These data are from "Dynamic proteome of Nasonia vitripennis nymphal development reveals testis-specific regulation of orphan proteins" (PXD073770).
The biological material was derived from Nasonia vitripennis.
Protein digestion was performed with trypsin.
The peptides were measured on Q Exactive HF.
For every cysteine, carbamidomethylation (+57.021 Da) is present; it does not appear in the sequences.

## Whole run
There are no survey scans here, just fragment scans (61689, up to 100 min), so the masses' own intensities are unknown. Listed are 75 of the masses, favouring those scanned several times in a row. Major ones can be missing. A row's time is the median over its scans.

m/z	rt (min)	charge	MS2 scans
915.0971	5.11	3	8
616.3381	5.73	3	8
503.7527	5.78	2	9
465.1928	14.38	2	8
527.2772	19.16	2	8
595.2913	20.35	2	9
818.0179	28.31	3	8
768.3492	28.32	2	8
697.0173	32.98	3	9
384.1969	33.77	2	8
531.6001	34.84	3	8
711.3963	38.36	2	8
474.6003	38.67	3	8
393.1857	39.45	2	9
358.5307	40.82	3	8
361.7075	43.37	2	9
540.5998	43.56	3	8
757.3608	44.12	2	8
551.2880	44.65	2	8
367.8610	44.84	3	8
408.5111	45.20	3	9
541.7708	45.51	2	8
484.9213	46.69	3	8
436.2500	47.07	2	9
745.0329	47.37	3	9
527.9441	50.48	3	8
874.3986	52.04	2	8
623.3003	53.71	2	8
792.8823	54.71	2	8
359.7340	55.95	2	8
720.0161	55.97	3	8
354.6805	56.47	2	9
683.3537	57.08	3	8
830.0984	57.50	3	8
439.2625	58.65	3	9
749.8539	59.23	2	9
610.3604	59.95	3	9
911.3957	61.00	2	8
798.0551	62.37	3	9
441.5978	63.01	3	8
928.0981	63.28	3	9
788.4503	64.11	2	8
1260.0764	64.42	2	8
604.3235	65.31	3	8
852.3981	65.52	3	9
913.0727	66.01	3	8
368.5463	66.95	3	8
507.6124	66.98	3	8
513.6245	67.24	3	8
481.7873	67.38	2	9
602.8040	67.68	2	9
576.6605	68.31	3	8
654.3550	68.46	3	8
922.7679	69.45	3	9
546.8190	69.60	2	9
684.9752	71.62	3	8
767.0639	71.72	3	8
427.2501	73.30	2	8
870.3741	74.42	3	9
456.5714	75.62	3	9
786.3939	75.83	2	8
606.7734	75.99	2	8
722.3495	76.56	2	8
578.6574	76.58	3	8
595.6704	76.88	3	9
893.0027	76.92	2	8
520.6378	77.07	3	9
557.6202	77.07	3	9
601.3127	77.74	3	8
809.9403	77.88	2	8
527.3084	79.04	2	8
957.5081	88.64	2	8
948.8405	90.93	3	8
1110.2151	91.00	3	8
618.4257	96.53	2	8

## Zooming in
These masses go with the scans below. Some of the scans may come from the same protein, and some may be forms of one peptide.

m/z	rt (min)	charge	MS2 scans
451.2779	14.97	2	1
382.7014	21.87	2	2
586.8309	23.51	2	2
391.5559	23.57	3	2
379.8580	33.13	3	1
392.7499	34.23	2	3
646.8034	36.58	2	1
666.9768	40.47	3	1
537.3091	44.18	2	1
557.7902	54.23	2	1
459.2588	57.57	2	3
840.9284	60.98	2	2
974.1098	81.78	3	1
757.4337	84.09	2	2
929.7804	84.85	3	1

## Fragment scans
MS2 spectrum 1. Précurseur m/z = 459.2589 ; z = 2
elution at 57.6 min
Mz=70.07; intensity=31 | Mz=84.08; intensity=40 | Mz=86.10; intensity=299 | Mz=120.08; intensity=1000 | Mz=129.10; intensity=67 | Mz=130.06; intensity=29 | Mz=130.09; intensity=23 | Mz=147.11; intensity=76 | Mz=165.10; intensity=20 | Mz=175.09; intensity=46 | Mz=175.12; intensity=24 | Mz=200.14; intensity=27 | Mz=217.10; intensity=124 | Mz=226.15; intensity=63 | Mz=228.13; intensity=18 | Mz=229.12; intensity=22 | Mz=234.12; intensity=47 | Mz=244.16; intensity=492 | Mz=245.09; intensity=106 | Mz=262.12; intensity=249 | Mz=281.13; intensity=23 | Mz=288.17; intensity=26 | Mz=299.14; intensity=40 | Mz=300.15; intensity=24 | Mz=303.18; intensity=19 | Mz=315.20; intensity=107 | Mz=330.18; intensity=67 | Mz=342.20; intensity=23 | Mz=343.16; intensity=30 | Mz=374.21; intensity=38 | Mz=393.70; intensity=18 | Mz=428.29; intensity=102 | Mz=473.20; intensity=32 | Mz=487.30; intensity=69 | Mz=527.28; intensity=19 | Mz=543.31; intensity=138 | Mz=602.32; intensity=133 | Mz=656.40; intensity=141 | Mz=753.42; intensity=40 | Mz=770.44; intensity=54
Putative IDs:
- FNIDLAPK, probability 0.99
From: Rab proteins geranylgeranyltransferase component A (100116455, A0A7M7G2A1)
Annotated peaks:
147.11  y1 +K
244.16  y2 +P
315.20  y3 +A
428.29  y4 +L
543.31  y5 +D
656.40  y6 +I
770.44  y7 +N
262.12  b2 +FN
129.10  y1-18
130.09  y1-17
226.15  y2-18
753.42  y7-17
245.09  b2-17
473.20  b4-17
234.12  a2
200.14  NI-28 internal
228.13  NI internal
229.12  ID internal
300.15  DLA internal
342.20  IDL internal
343.16  NID internal
70.07  immonium P
84.08  immonium K-17
86.10  immonium L/I
120.08  immonium F

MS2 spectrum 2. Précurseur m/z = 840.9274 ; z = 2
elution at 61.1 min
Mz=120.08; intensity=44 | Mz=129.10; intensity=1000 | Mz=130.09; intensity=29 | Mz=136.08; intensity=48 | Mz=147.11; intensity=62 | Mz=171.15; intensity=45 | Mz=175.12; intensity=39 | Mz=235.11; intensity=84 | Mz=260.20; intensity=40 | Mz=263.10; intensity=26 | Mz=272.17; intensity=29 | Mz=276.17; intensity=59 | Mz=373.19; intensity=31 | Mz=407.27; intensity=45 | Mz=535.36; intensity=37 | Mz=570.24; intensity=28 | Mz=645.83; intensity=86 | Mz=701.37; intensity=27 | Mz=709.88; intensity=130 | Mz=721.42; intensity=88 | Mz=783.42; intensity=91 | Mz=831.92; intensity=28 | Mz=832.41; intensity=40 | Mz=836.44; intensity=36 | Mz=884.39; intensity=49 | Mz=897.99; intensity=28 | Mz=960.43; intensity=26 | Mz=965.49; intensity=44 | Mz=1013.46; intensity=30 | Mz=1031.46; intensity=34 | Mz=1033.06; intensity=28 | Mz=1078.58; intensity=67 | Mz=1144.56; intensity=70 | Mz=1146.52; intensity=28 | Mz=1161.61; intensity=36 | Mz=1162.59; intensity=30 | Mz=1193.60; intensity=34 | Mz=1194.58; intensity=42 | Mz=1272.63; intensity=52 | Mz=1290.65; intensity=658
Putative IDs:
- DFKPDLEDGEKFLK, probability 0.99
From: Rab proteins geranylgeranyltransferase component A (100116455, A0A7M7G2A1)
Annotated peaks:
147.11  y1 +K
260.20  y2 +L
407.27  y3 +F
535.36  y4 +K
721.42  y6 +GE
836.44  y7 +D
965.49  y8 +E
1078.58  y9 +L
1193.60  y10 +D
1290.65  y11 +P
645.83  y11(2+)
709.88  y12(2+) +K
783.42  y13(2+) +F
263.10  b2 +DF
960.43  b8
129.10  y1-18
130.09  y1-17
1272.63  y11-18
701.37  y12-17(2+)
373.19  b3-18
235.11  a2
831.92  precursor-18(2+)
832.41  precursor-17(2+)
276.17  FK internal
570.24  PDLED internal
120.08  immonium F

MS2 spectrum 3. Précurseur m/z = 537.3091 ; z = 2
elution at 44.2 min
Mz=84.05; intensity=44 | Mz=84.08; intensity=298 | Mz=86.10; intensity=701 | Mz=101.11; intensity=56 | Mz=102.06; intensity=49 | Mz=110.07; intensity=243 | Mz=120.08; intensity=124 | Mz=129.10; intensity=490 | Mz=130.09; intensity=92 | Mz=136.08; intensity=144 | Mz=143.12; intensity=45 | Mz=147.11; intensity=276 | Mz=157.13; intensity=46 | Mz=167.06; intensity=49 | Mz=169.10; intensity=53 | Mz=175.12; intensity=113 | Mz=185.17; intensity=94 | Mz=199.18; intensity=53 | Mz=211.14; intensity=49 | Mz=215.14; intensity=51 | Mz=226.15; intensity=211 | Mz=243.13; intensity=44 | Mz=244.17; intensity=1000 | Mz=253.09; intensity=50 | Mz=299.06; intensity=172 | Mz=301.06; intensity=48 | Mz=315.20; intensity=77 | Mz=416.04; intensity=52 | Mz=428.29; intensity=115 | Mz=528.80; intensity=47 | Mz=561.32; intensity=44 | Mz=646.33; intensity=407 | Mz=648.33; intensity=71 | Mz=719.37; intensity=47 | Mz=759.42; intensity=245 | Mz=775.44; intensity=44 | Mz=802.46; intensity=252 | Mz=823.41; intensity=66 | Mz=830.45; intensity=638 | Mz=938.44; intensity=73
Compared with scan 1, this peptide measures about 156.10 Da heavier. Shared peaks include scan 1's y1, y2, y3 and y4.
Putative IDs:
- RFNIDLAPK, probability 0.99
From: Rab proteins geranylgeranyltransferase component A (100116455, A0A7M7G2A1)
Annotated peaks:
147.11  y1 +K
244.17  y2 +P
315.20  y3 +A
428.29  y4 +L
646.33  b5
759.42  b6 +L
830.45  b7 +A
129.10  y1-18
130.09  y1-17
226.15  y2-18
802.46  a7
528.80  precursor-17(2+)
169.10  AP internal
84.08  immonium K-17
86.10  immonium L/I
101.11  immonium K
120.08  immonium F

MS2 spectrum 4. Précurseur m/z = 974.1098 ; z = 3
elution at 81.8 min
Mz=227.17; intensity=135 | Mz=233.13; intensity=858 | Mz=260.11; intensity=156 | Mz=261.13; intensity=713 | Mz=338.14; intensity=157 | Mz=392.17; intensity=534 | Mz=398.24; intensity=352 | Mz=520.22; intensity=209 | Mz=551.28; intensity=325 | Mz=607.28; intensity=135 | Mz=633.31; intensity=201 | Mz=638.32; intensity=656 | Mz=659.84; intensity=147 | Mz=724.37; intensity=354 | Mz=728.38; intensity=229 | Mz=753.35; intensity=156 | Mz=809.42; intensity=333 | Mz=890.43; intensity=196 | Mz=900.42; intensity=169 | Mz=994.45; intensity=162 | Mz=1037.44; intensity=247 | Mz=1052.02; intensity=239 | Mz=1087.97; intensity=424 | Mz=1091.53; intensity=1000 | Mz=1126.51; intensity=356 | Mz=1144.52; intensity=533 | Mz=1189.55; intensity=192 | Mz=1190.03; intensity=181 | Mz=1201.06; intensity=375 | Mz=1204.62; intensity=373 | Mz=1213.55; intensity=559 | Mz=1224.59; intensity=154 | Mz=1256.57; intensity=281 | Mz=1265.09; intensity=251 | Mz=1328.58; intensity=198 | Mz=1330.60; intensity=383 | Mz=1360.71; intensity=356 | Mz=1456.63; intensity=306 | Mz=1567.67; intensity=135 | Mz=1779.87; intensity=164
Putative IDs:
- M[Oxidation]LMQLLTSCLEQGADSPEFDGYRDK, probability 0.99
From: Rab proteins geranylgeranyltransferase component A (100116455, A0A7M7G2A1)
Annotated peaks:
638.32  y5
753.35  y6 +D
900.42  y7 +F
1126.51  y9 +PE
1213.55  y10 +S
607.28  y10(2+)
1328.58  y11 +D
1456.63  y13 +GA
1037.44  y18(2+)
1087.97  y19(2+) +T
1144.52  y20(2+) +L
1201.06  y21(2+) +L
1265.09  y22(2+) +Q
1330.60  y23(2+) +M
261.13  b2 +M[Oxidation]L
392.17  b3 +M
520.22  b4 +Q
633.31  b5 +L
1567.67  y14-17
1256.57  y22-17(2+)
728.38  b6-18
233.13  a2
227.17  LL internal
260.11  MQ internal

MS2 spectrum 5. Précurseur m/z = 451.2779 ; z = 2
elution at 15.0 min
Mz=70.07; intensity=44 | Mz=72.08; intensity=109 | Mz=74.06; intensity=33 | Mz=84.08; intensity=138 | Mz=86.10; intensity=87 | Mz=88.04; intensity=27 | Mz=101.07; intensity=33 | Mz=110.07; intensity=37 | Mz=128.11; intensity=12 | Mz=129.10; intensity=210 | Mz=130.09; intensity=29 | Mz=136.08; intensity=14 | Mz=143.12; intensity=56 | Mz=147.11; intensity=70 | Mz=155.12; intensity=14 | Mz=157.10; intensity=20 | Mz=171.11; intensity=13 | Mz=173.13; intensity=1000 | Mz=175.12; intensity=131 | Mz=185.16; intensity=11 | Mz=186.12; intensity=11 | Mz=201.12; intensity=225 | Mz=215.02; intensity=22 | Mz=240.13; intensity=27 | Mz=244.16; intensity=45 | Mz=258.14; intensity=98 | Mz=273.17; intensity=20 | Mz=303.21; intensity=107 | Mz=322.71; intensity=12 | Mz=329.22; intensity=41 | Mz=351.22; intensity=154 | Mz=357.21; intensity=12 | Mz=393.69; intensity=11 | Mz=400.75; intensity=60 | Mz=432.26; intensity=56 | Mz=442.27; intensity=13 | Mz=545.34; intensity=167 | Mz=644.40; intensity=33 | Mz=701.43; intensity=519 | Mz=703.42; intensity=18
Putative IDs:
- TVGVIEKR, probability 0.99
From: Rab proteins geranylgeranyltransferase component A (100116455, A0A7M7G2A1)
Annotated peaks:
175.12  y1 +R
303.21  y2 +K
432.26  y3 +E
545.34  y4 +I
273.17  y4(2+)
644.40  y5 +V
322.71  y5(2+)
701.43  y6 +G
351.22  y6(2+)
400.75  y7(2+) +V
201.12  b2 +TV
258.14  b3 +G
357.21  b4 +V
240.13  b3-18
74.06  a1
173.13  a2
329.22  a4
442.27  precursor-18(2+)
129.10  VG-28 internal
157.10  VG internal
72.08  immonium V
84.08  immonium K-17
86.10  immonium L/I

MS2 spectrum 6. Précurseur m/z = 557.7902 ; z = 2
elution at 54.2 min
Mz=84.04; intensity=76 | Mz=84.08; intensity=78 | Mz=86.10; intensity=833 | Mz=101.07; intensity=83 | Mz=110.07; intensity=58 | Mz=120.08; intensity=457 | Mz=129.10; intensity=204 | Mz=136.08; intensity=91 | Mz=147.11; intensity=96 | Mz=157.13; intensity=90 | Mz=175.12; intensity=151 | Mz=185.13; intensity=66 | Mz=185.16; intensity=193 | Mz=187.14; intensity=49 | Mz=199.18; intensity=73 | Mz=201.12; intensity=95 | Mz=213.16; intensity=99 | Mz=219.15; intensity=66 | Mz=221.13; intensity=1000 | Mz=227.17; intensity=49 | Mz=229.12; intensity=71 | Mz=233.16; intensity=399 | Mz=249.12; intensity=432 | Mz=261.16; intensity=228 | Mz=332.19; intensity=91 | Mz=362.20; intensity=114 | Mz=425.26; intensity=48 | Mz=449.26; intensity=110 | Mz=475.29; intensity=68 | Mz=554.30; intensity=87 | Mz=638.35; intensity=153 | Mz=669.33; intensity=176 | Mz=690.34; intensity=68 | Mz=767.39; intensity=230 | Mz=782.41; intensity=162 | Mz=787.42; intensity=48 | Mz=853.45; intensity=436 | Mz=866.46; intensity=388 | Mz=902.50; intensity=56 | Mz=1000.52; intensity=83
Putative IDs:
- TFVEYLNTK, probability 0.99
From: Rab proteins geranylgeranyltransferase component A (100116455, A0A7M7G2A1)
Annotated peaks:
147.11  y1 +K
362.20  y3 +NT
475.29  y4 +L
638.35  y5 +Y
767.39  y6 +E
866.46  y7 +V
249.12  b2 +TF
129.10  y1-18
221.13  a2
201.12  VE-28 internal
229.12  VE internal
84.04  immonium E-18
84.08  immonium K-17
86.10  immonium L/I
120.08  immonium F
136.08  immonium Y

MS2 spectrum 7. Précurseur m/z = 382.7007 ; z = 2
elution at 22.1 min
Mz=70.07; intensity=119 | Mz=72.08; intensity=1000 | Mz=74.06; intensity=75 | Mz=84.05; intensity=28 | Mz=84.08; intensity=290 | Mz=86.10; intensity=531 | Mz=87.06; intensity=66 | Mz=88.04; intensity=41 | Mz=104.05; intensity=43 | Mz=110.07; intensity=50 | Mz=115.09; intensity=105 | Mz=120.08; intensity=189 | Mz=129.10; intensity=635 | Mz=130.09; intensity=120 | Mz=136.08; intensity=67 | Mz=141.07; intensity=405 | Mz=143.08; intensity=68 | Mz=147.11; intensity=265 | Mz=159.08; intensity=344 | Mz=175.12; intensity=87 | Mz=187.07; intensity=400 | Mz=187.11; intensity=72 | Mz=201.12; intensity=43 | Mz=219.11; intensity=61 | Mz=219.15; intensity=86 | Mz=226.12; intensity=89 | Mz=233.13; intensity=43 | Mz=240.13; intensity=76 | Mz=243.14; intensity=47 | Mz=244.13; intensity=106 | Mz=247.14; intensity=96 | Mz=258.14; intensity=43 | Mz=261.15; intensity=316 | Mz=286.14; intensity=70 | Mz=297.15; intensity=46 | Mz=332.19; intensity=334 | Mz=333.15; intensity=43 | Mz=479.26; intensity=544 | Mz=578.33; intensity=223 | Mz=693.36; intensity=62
Putative IDs:
- ADVFANK, probability 0.99
From: Rab proteins geranylgeranyltransferase component A (100116455, A0A7M7G2A1)
Annotated peaks:
147.11  y1 +K
261.15  y2 +N
332.19  y3 +A
479.26  y4 +F
240.13  y4(2+)
578.33  y5 +V
693.36  y6 +D
187.07  b2 +AD
286.14  b3 +V
129.10  y1-18
130.09  y1-17
243.14  y2-18
244.13  y2-17
159.08  a2
258.14  a3
219.11  FA internal
219.15  VF-28 internal
247.14  VF internal
333.15  FAN internal
72.08  immonium V
84.08  immonium K-17
87.06  immonium N
88.04  immonium D
120.08  immonium F

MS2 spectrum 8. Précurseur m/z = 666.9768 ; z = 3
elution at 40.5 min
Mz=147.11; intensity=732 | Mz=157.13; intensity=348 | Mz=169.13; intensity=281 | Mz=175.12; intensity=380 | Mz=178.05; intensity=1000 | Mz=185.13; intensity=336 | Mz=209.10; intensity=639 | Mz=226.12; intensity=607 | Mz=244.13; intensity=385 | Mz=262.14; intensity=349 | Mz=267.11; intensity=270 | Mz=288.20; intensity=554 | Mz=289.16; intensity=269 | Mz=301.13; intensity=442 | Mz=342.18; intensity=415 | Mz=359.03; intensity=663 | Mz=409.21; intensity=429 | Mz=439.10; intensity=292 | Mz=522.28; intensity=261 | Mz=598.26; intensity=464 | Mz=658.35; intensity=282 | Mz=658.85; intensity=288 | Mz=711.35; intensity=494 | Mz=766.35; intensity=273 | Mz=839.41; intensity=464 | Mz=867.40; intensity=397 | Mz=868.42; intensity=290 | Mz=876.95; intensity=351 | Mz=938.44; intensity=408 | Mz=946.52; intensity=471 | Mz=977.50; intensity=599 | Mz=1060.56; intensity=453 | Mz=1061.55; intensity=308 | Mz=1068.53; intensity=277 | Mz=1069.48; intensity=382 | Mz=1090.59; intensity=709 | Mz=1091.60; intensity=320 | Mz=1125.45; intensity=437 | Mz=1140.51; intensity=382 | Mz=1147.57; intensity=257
Putative IDs:
- HYVM[Oxidation]QAIAMATDKTSCR, probability 0.90
From: Rab proteins geranylgeranyltransferase component A (100116455, A0A7M7G2A1)
Annotated peaks:
175.12  y1 +R
766.35  y6
867.40  y7 +T
938.44  y8 +A
1069.48  y9 +M
1140.51  y10 +A
301.13  b2 +HY
1068.53  b10-64

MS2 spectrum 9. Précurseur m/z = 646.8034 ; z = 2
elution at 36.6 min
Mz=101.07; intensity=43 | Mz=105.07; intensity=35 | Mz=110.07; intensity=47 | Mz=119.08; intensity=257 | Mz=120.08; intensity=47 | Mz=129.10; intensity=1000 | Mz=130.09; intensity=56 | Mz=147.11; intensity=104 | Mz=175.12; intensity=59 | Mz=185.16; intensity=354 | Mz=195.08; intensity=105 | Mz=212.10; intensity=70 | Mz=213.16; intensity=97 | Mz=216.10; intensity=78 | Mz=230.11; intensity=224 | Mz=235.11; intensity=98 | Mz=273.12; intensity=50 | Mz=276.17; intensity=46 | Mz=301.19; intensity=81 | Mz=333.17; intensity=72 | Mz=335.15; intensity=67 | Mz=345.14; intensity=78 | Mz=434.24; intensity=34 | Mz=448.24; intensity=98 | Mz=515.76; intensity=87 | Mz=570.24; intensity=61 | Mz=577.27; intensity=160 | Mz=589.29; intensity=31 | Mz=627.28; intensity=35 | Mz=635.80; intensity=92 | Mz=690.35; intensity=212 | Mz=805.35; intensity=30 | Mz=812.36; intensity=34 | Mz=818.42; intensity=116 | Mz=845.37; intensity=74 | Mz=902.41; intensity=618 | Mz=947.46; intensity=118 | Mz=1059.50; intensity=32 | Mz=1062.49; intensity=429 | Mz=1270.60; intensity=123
Compared with scan 2, this peptide measures about 388.25 Da lighter. Shared peaks include scan 2's y1. Moved by the same mass, divided by the ion's charge: that scan's y6 to 333.17 (y3 here), y10 to 805.35 (y7 here), y11 to 902.41 (y8 here), y12(2+) to 515.76 (y9(2+) here), y13(2+) to 589.29 (y10(2+) here).
Putative IDs:
- DFKPDLEDGEK, probability 0.98
From: Rab proteins geranylgeranyltransferase component A (100116455, A0A7M7G2A1)
Annotated peaks:
147.11  y1 +K
333.17  y3 +GE
805.35  y7
902.41  y8 +P
515.76  y9(2+) +K
589.29  y10(2+) +F
129.10  y1-18
130.09  y1-17
235.11  a2
570.24  PDLED internal
120.08  immonium F
Another precursor seems to contribute: TQDEQLELCR (2+, m/z 646.30): y1 175.12, b2 230.11, y2 335.15, b3 345.14, y4 577.27, y5 690.35, y6 818.42, y7 947.46, y8 1062.49

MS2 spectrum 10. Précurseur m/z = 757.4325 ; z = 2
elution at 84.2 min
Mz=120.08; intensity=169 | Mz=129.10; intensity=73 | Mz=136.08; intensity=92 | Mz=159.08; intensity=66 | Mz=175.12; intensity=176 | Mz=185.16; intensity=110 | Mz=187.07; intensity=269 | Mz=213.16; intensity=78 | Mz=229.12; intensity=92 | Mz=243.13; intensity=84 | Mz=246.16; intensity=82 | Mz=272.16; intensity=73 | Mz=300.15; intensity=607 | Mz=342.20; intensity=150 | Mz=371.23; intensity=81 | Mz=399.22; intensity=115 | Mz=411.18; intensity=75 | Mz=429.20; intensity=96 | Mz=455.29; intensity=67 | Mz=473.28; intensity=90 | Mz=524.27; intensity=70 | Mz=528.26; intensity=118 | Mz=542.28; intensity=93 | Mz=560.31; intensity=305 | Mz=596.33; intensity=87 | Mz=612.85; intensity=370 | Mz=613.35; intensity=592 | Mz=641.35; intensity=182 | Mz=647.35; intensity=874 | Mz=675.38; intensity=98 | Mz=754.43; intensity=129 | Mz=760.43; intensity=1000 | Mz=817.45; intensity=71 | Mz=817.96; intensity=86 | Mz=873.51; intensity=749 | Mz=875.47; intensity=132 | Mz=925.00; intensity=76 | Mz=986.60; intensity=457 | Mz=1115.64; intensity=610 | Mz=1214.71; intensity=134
Putative IDs:
- GELVELLISSNIAR, probability 0.99
From: Rab proteins geranylgeranyltransferase component A (100116455, A0A7M7G2A1)
Annotated peaks:
175.12  y1 +R
246.16  y2 +A
473.28  y4 +NI
560.31  y5 +S
647.35  y6 +S
760.43  y7 +I
873.51  y8 +L
986.60  y9 +L
1115.64  y10 +E
1214.71  y11 +V
187.07  b2 +GE
300.15  b3 +L
399.22  b4 +V
528.26  b5 +E
641.35  b6 +L
754.43  b7 +L
159.08  a2
272.16  a3
371.23  a4
613.35  a6
185.16  LV-28 internal
213.16  LV internal
229.12  VE internal
243.13  EL internal
342.20  ELV internal
455.29  LVEL internal

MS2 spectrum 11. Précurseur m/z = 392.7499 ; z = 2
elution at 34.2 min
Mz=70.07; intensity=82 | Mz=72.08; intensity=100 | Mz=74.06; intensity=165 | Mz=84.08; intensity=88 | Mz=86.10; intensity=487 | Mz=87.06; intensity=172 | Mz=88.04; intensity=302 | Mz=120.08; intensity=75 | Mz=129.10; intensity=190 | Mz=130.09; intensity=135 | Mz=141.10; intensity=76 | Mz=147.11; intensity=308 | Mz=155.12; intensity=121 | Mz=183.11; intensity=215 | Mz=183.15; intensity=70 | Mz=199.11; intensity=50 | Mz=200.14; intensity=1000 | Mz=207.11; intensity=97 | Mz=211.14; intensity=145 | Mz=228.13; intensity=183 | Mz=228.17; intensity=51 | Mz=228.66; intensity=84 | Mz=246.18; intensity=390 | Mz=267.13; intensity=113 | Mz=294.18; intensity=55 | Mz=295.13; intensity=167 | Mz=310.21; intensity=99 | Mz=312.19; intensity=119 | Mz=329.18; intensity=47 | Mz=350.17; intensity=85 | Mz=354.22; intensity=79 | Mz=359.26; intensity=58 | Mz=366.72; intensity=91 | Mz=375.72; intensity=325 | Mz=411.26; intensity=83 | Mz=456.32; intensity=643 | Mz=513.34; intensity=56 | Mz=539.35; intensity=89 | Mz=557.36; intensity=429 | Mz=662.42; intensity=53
Putative IDs:
- NLTPIVK, probability 0.99
From: Rab proteins geranylgeranyltransferase component A (100116455, A0A7M7G2A1)
Annotated peaks:
147.11  y1 +K
246.18  y2 +V
359.26  y3 +I
456.32  y4 +P
228.66  y4(2+)
557.36  y5 +T
228.13  b2 +NL
329.18  b3 +T
129.10  y1-18
130.09  y1-17
228.17  y2-18
539.35  y5-18
87.06  a1
200.14  a2
183.15  PI-28 internal
199.11  TP internal
211.14  PI internal
294.18  LTP-18 internal
310.21  PIV internal
312.19  LTP internal
411.26  TPIV internal
70.07  immonium P
72.08  immonium V
74.06  immonium T
84.08  immonium K-17
86.10  immonium L/I

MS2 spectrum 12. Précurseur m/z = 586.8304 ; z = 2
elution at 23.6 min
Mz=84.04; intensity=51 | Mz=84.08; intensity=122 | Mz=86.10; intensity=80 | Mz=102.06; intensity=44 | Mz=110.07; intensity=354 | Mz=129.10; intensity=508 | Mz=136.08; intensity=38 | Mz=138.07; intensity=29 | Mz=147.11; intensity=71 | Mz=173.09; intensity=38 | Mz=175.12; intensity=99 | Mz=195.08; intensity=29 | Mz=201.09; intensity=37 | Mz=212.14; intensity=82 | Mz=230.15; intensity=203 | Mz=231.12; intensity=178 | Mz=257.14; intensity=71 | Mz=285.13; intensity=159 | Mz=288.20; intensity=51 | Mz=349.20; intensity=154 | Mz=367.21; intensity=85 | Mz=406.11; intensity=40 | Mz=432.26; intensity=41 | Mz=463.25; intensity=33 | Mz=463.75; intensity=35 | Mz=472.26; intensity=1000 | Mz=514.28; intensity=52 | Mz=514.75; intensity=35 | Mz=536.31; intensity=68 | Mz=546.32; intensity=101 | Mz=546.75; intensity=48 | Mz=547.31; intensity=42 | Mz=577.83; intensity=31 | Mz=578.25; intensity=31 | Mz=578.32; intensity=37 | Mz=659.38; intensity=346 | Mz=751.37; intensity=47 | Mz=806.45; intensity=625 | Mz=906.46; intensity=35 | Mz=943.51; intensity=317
Putative IDs:
- TKHFLNSLGR, probability 0.99
From: Rab proteins geranylgeranyltransferase component A (100116455, A0A7M7G2A1)
Annotated peaks:
175.12  y1 +R
432.26  y4 +SLG
659.38  y6 +LN
806.45  y7 +F
943.51  y8 +H
472.26  y8(2+)
536.31  y9(2+) +K
230.15  b2 +TK
367.21  b3 +H
514.28  b4 +F
463.25  y8-18(2+)
463.75  y8-17(2+)
212.14  b2-18
349.20  b3-18
577.83  precursor-18(2+)
257.14  HF-28 internal
285.13  HF internal
84.08  immonium K-17
86.10  immonium L/I
110.07  immonium H
578.32  precursor-18(2+) isotope

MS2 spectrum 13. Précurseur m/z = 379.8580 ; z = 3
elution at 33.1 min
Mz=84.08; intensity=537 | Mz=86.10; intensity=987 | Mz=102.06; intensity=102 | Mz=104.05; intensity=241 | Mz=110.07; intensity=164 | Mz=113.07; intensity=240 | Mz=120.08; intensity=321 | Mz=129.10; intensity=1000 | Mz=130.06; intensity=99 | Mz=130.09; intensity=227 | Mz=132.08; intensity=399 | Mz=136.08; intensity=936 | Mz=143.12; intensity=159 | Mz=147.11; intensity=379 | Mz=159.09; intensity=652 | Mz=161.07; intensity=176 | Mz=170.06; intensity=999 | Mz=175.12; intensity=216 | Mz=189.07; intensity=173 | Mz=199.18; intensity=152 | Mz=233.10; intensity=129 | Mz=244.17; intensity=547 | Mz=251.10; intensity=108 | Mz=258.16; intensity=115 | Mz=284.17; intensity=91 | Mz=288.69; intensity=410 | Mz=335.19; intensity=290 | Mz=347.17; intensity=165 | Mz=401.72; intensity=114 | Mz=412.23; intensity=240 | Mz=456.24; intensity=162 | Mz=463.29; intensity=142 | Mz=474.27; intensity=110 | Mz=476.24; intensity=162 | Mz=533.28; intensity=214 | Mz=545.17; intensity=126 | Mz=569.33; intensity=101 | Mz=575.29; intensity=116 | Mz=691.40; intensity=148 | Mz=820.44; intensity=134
Putative IDs:
- WMEDLKTSK, probability 0.99
From: Rab proteins geranylgeranyltransferase component A (100116455, A0A7M7G2A1)
Annotated peaks:
147.11  y1 +K
335.19  y3 +TS
463.29  y4 +K
288.69  y5(2+) +L
691.40  y6 +D
820.44  y7 +E
476.24  y8(2+) +M
129.10  y1-18
130.09  y1-17
401.72  y7-18(2+)
84.08  immonium K-17
86.10  immonium L/I
102.06  immonium E
104.05  immonium M
159.09  immonium W

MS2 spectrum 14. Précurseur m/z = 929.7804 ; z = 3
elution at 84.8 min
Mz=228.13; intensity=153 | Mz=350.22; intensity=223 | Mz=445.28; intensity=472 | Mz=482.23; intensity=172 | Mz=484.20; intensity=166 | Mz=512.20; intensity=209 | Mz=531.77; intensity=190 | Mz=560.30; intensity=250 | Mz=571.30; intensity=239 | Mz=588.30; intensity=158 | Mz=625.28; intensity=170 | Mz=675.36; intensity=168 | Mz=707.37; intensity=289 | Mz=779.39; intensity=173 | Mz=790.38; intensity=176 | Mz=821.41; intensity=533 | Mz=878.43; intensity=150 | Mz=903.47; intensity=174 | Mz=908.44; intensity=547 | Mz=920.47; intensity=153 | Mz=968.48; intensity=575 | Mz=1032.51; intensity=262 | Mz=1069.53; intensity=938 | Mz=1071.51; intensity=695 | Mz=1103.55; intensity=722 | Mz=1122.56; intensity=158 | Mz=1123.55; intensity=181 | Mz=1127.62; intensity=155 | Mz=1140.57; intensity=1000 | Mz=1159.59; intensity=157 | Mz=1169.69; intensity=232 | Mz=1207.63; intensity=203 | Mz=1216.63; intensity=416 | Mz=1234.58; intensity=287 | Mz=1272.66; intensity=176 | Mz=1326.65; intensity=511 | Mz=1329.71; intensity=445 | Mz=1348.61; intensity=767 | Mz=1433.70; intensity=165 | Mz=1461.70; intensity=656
Putative IDs:
- VLHLDSNEYYGGLWATFNFDGLQK, probability 0.90
From: Rab proteins geranylgeranyltransferase component A (100116455, A0A7M7G2A1)
Annotated peaks:
445.28  y4
560.30  y5 +D
707.37  y6 +F
821.41  y7 +N
968.48  y8 +F
1069.53  y9 +T
1140.57  y10 +A
1326.65  y11 +W
350.22  b3 +VLH
908.44  b8
1071.51  b9 +Y
1234.58  b10 +Y
1348.61  b12 +GG
1461.70  b13 +L
1122.56  y10-18
1433.70  a13
228.13  GGL internal
1123.55  y10-18 isotope

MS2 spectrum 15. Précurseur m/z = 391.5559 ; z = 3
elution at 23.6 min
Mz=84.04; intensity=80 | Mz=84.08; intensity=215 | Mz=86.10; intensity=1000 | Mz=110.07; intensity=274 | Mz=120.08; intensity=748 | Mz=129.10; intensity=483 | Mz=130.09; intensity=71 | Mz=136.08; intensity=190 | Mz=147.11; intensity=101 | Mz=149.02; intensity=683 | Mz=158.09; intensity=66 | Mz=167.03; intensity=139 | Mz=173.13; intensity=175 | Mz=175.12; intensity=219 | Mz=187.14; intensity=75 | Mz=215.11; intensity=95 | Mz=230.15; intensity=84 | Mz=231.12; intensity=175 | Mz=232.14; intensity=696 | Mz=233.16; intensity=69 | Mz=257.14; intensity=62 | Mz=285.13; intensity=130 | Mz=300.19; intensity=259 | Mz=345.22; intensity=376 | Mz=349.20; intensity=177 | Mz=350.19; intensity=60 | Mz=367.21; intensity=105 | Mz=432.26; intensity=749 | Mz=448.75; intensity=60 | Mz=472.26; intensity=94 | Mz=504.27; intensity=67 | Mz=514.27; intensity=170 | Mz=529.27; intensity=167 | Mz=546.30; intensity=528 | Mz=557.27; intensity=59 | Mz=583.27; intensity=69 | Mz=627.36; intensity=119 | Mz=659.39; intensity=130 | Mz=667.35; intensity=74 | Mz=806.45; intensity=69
Same neutral mass as scan 12, in a different charge state and at about the same time. Shared peaks include scan 12's b2, b3, b4, y1, y4, y6, y7 and y8(2+).
Putative IDs:
- TKHFLNSLGR, probability 0.98
From: Rab proteins geranylgeranyltransferase component A (100116455, A0A7M7G2A1)
Annotated peaks:
175.12  y1 +R
232.14  y2 +G
345.22  y3 +L
432.26  y4 +S
546.30  y5 +N
659.39  y6 +L
806.45  y7 +F
472.26  y8(2+) +H
230.15  b2 +TK
367.21  b3 +H
514.27  b4 +F
627.36  b5 +L
158.09  y1-17
215.11  y2-17
529.27  y5-17
349.20  b3-18
257.14  HF-28 internal
285.13  HF internal
84.08  immonium K-17
86.10  immonium L/I
110.07  immonium H
120.08  immonium F

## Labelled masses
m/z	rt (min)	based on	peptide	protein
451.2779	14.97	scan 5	TVGVIEKR	Rab proteins geranylgeranyltransferase component A (A0A7M7G2A1)
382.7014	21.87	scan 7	ADVFANK	Rab proteins geranylgeranyltransferase component A (A0A7M7G2A1)
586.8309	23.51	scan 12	TKHFLNSLGR	Rab proteins geranylgeranyltransferase component A (A0A7M7G2A1)
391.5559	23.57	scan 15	TKHFLNSLGR	Rab proteins geranylgeranyltransferase component A (A0A7M7G2A1)
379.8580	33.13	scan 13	WMEDLKTSK	Rab proteins geranylgeranyltransferase component A (A0A7M7G2A1)
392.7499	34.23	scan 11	NLTPIVK	Rab proteins geranylgeranyltransferase component A (A0A7M7G2A1)
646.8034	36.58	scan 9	DFKPDLEDGEK	Rab proteins geranylgeranyltransferase component A (A0A7M7G2A1)
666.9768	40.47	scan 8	HYVM[Oxidation]QAIAMATDKTSCR	Rab proteins geranylgeranyltransferase component A (A0A7M7G2A1)
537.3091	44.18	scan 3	RFNIDLAPK	Rab proteins geranylgeranyltransferase component A (A0A7M7G2A1)
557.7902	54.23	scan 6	TFVEYLNTK	Rab proteins geranylgeranyltransferase component A (A0A7M7G2A1)
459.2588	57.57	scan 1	FNIDLAPK	Rab proteins geranylgeranyltransferase component A (A0A7M7G2A1)
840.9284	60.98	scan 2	DFKPDLEDGEKFLK	Rab proteins geranylgeranyltransferase component A (A0A7M7G2A1)
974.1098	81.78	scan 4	M[Oxidation]LMQLLTSCLEQGADSPEFDGYRDK	Rab proteins geranylgeranyltransferase component A (A0A7M7G2A1)
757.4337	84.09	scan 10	GELVELLISSNIAR	Rab proteins geranylgeranyltransferase component A (A0A7M7G2A1)
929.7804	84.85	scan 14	VLHLDSNEYYGGLWATFNFDGLQK	Rab proteins geranylgeranyltransferase component A (A0A7M7G2A1)

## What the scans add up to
- Scans 1, 2, 3, 4, 5, 6, 7, 8, 9, 10, 11, 12, 13, 14 and 15: 14 peptides of Rab proteins geranylgeranyltransferase component A (100116455, A0A7M7G2A1). These scans cover residues 34-66, 71-84, 155-163, 169-182, 208-280 and 286-295 of its 597 residues.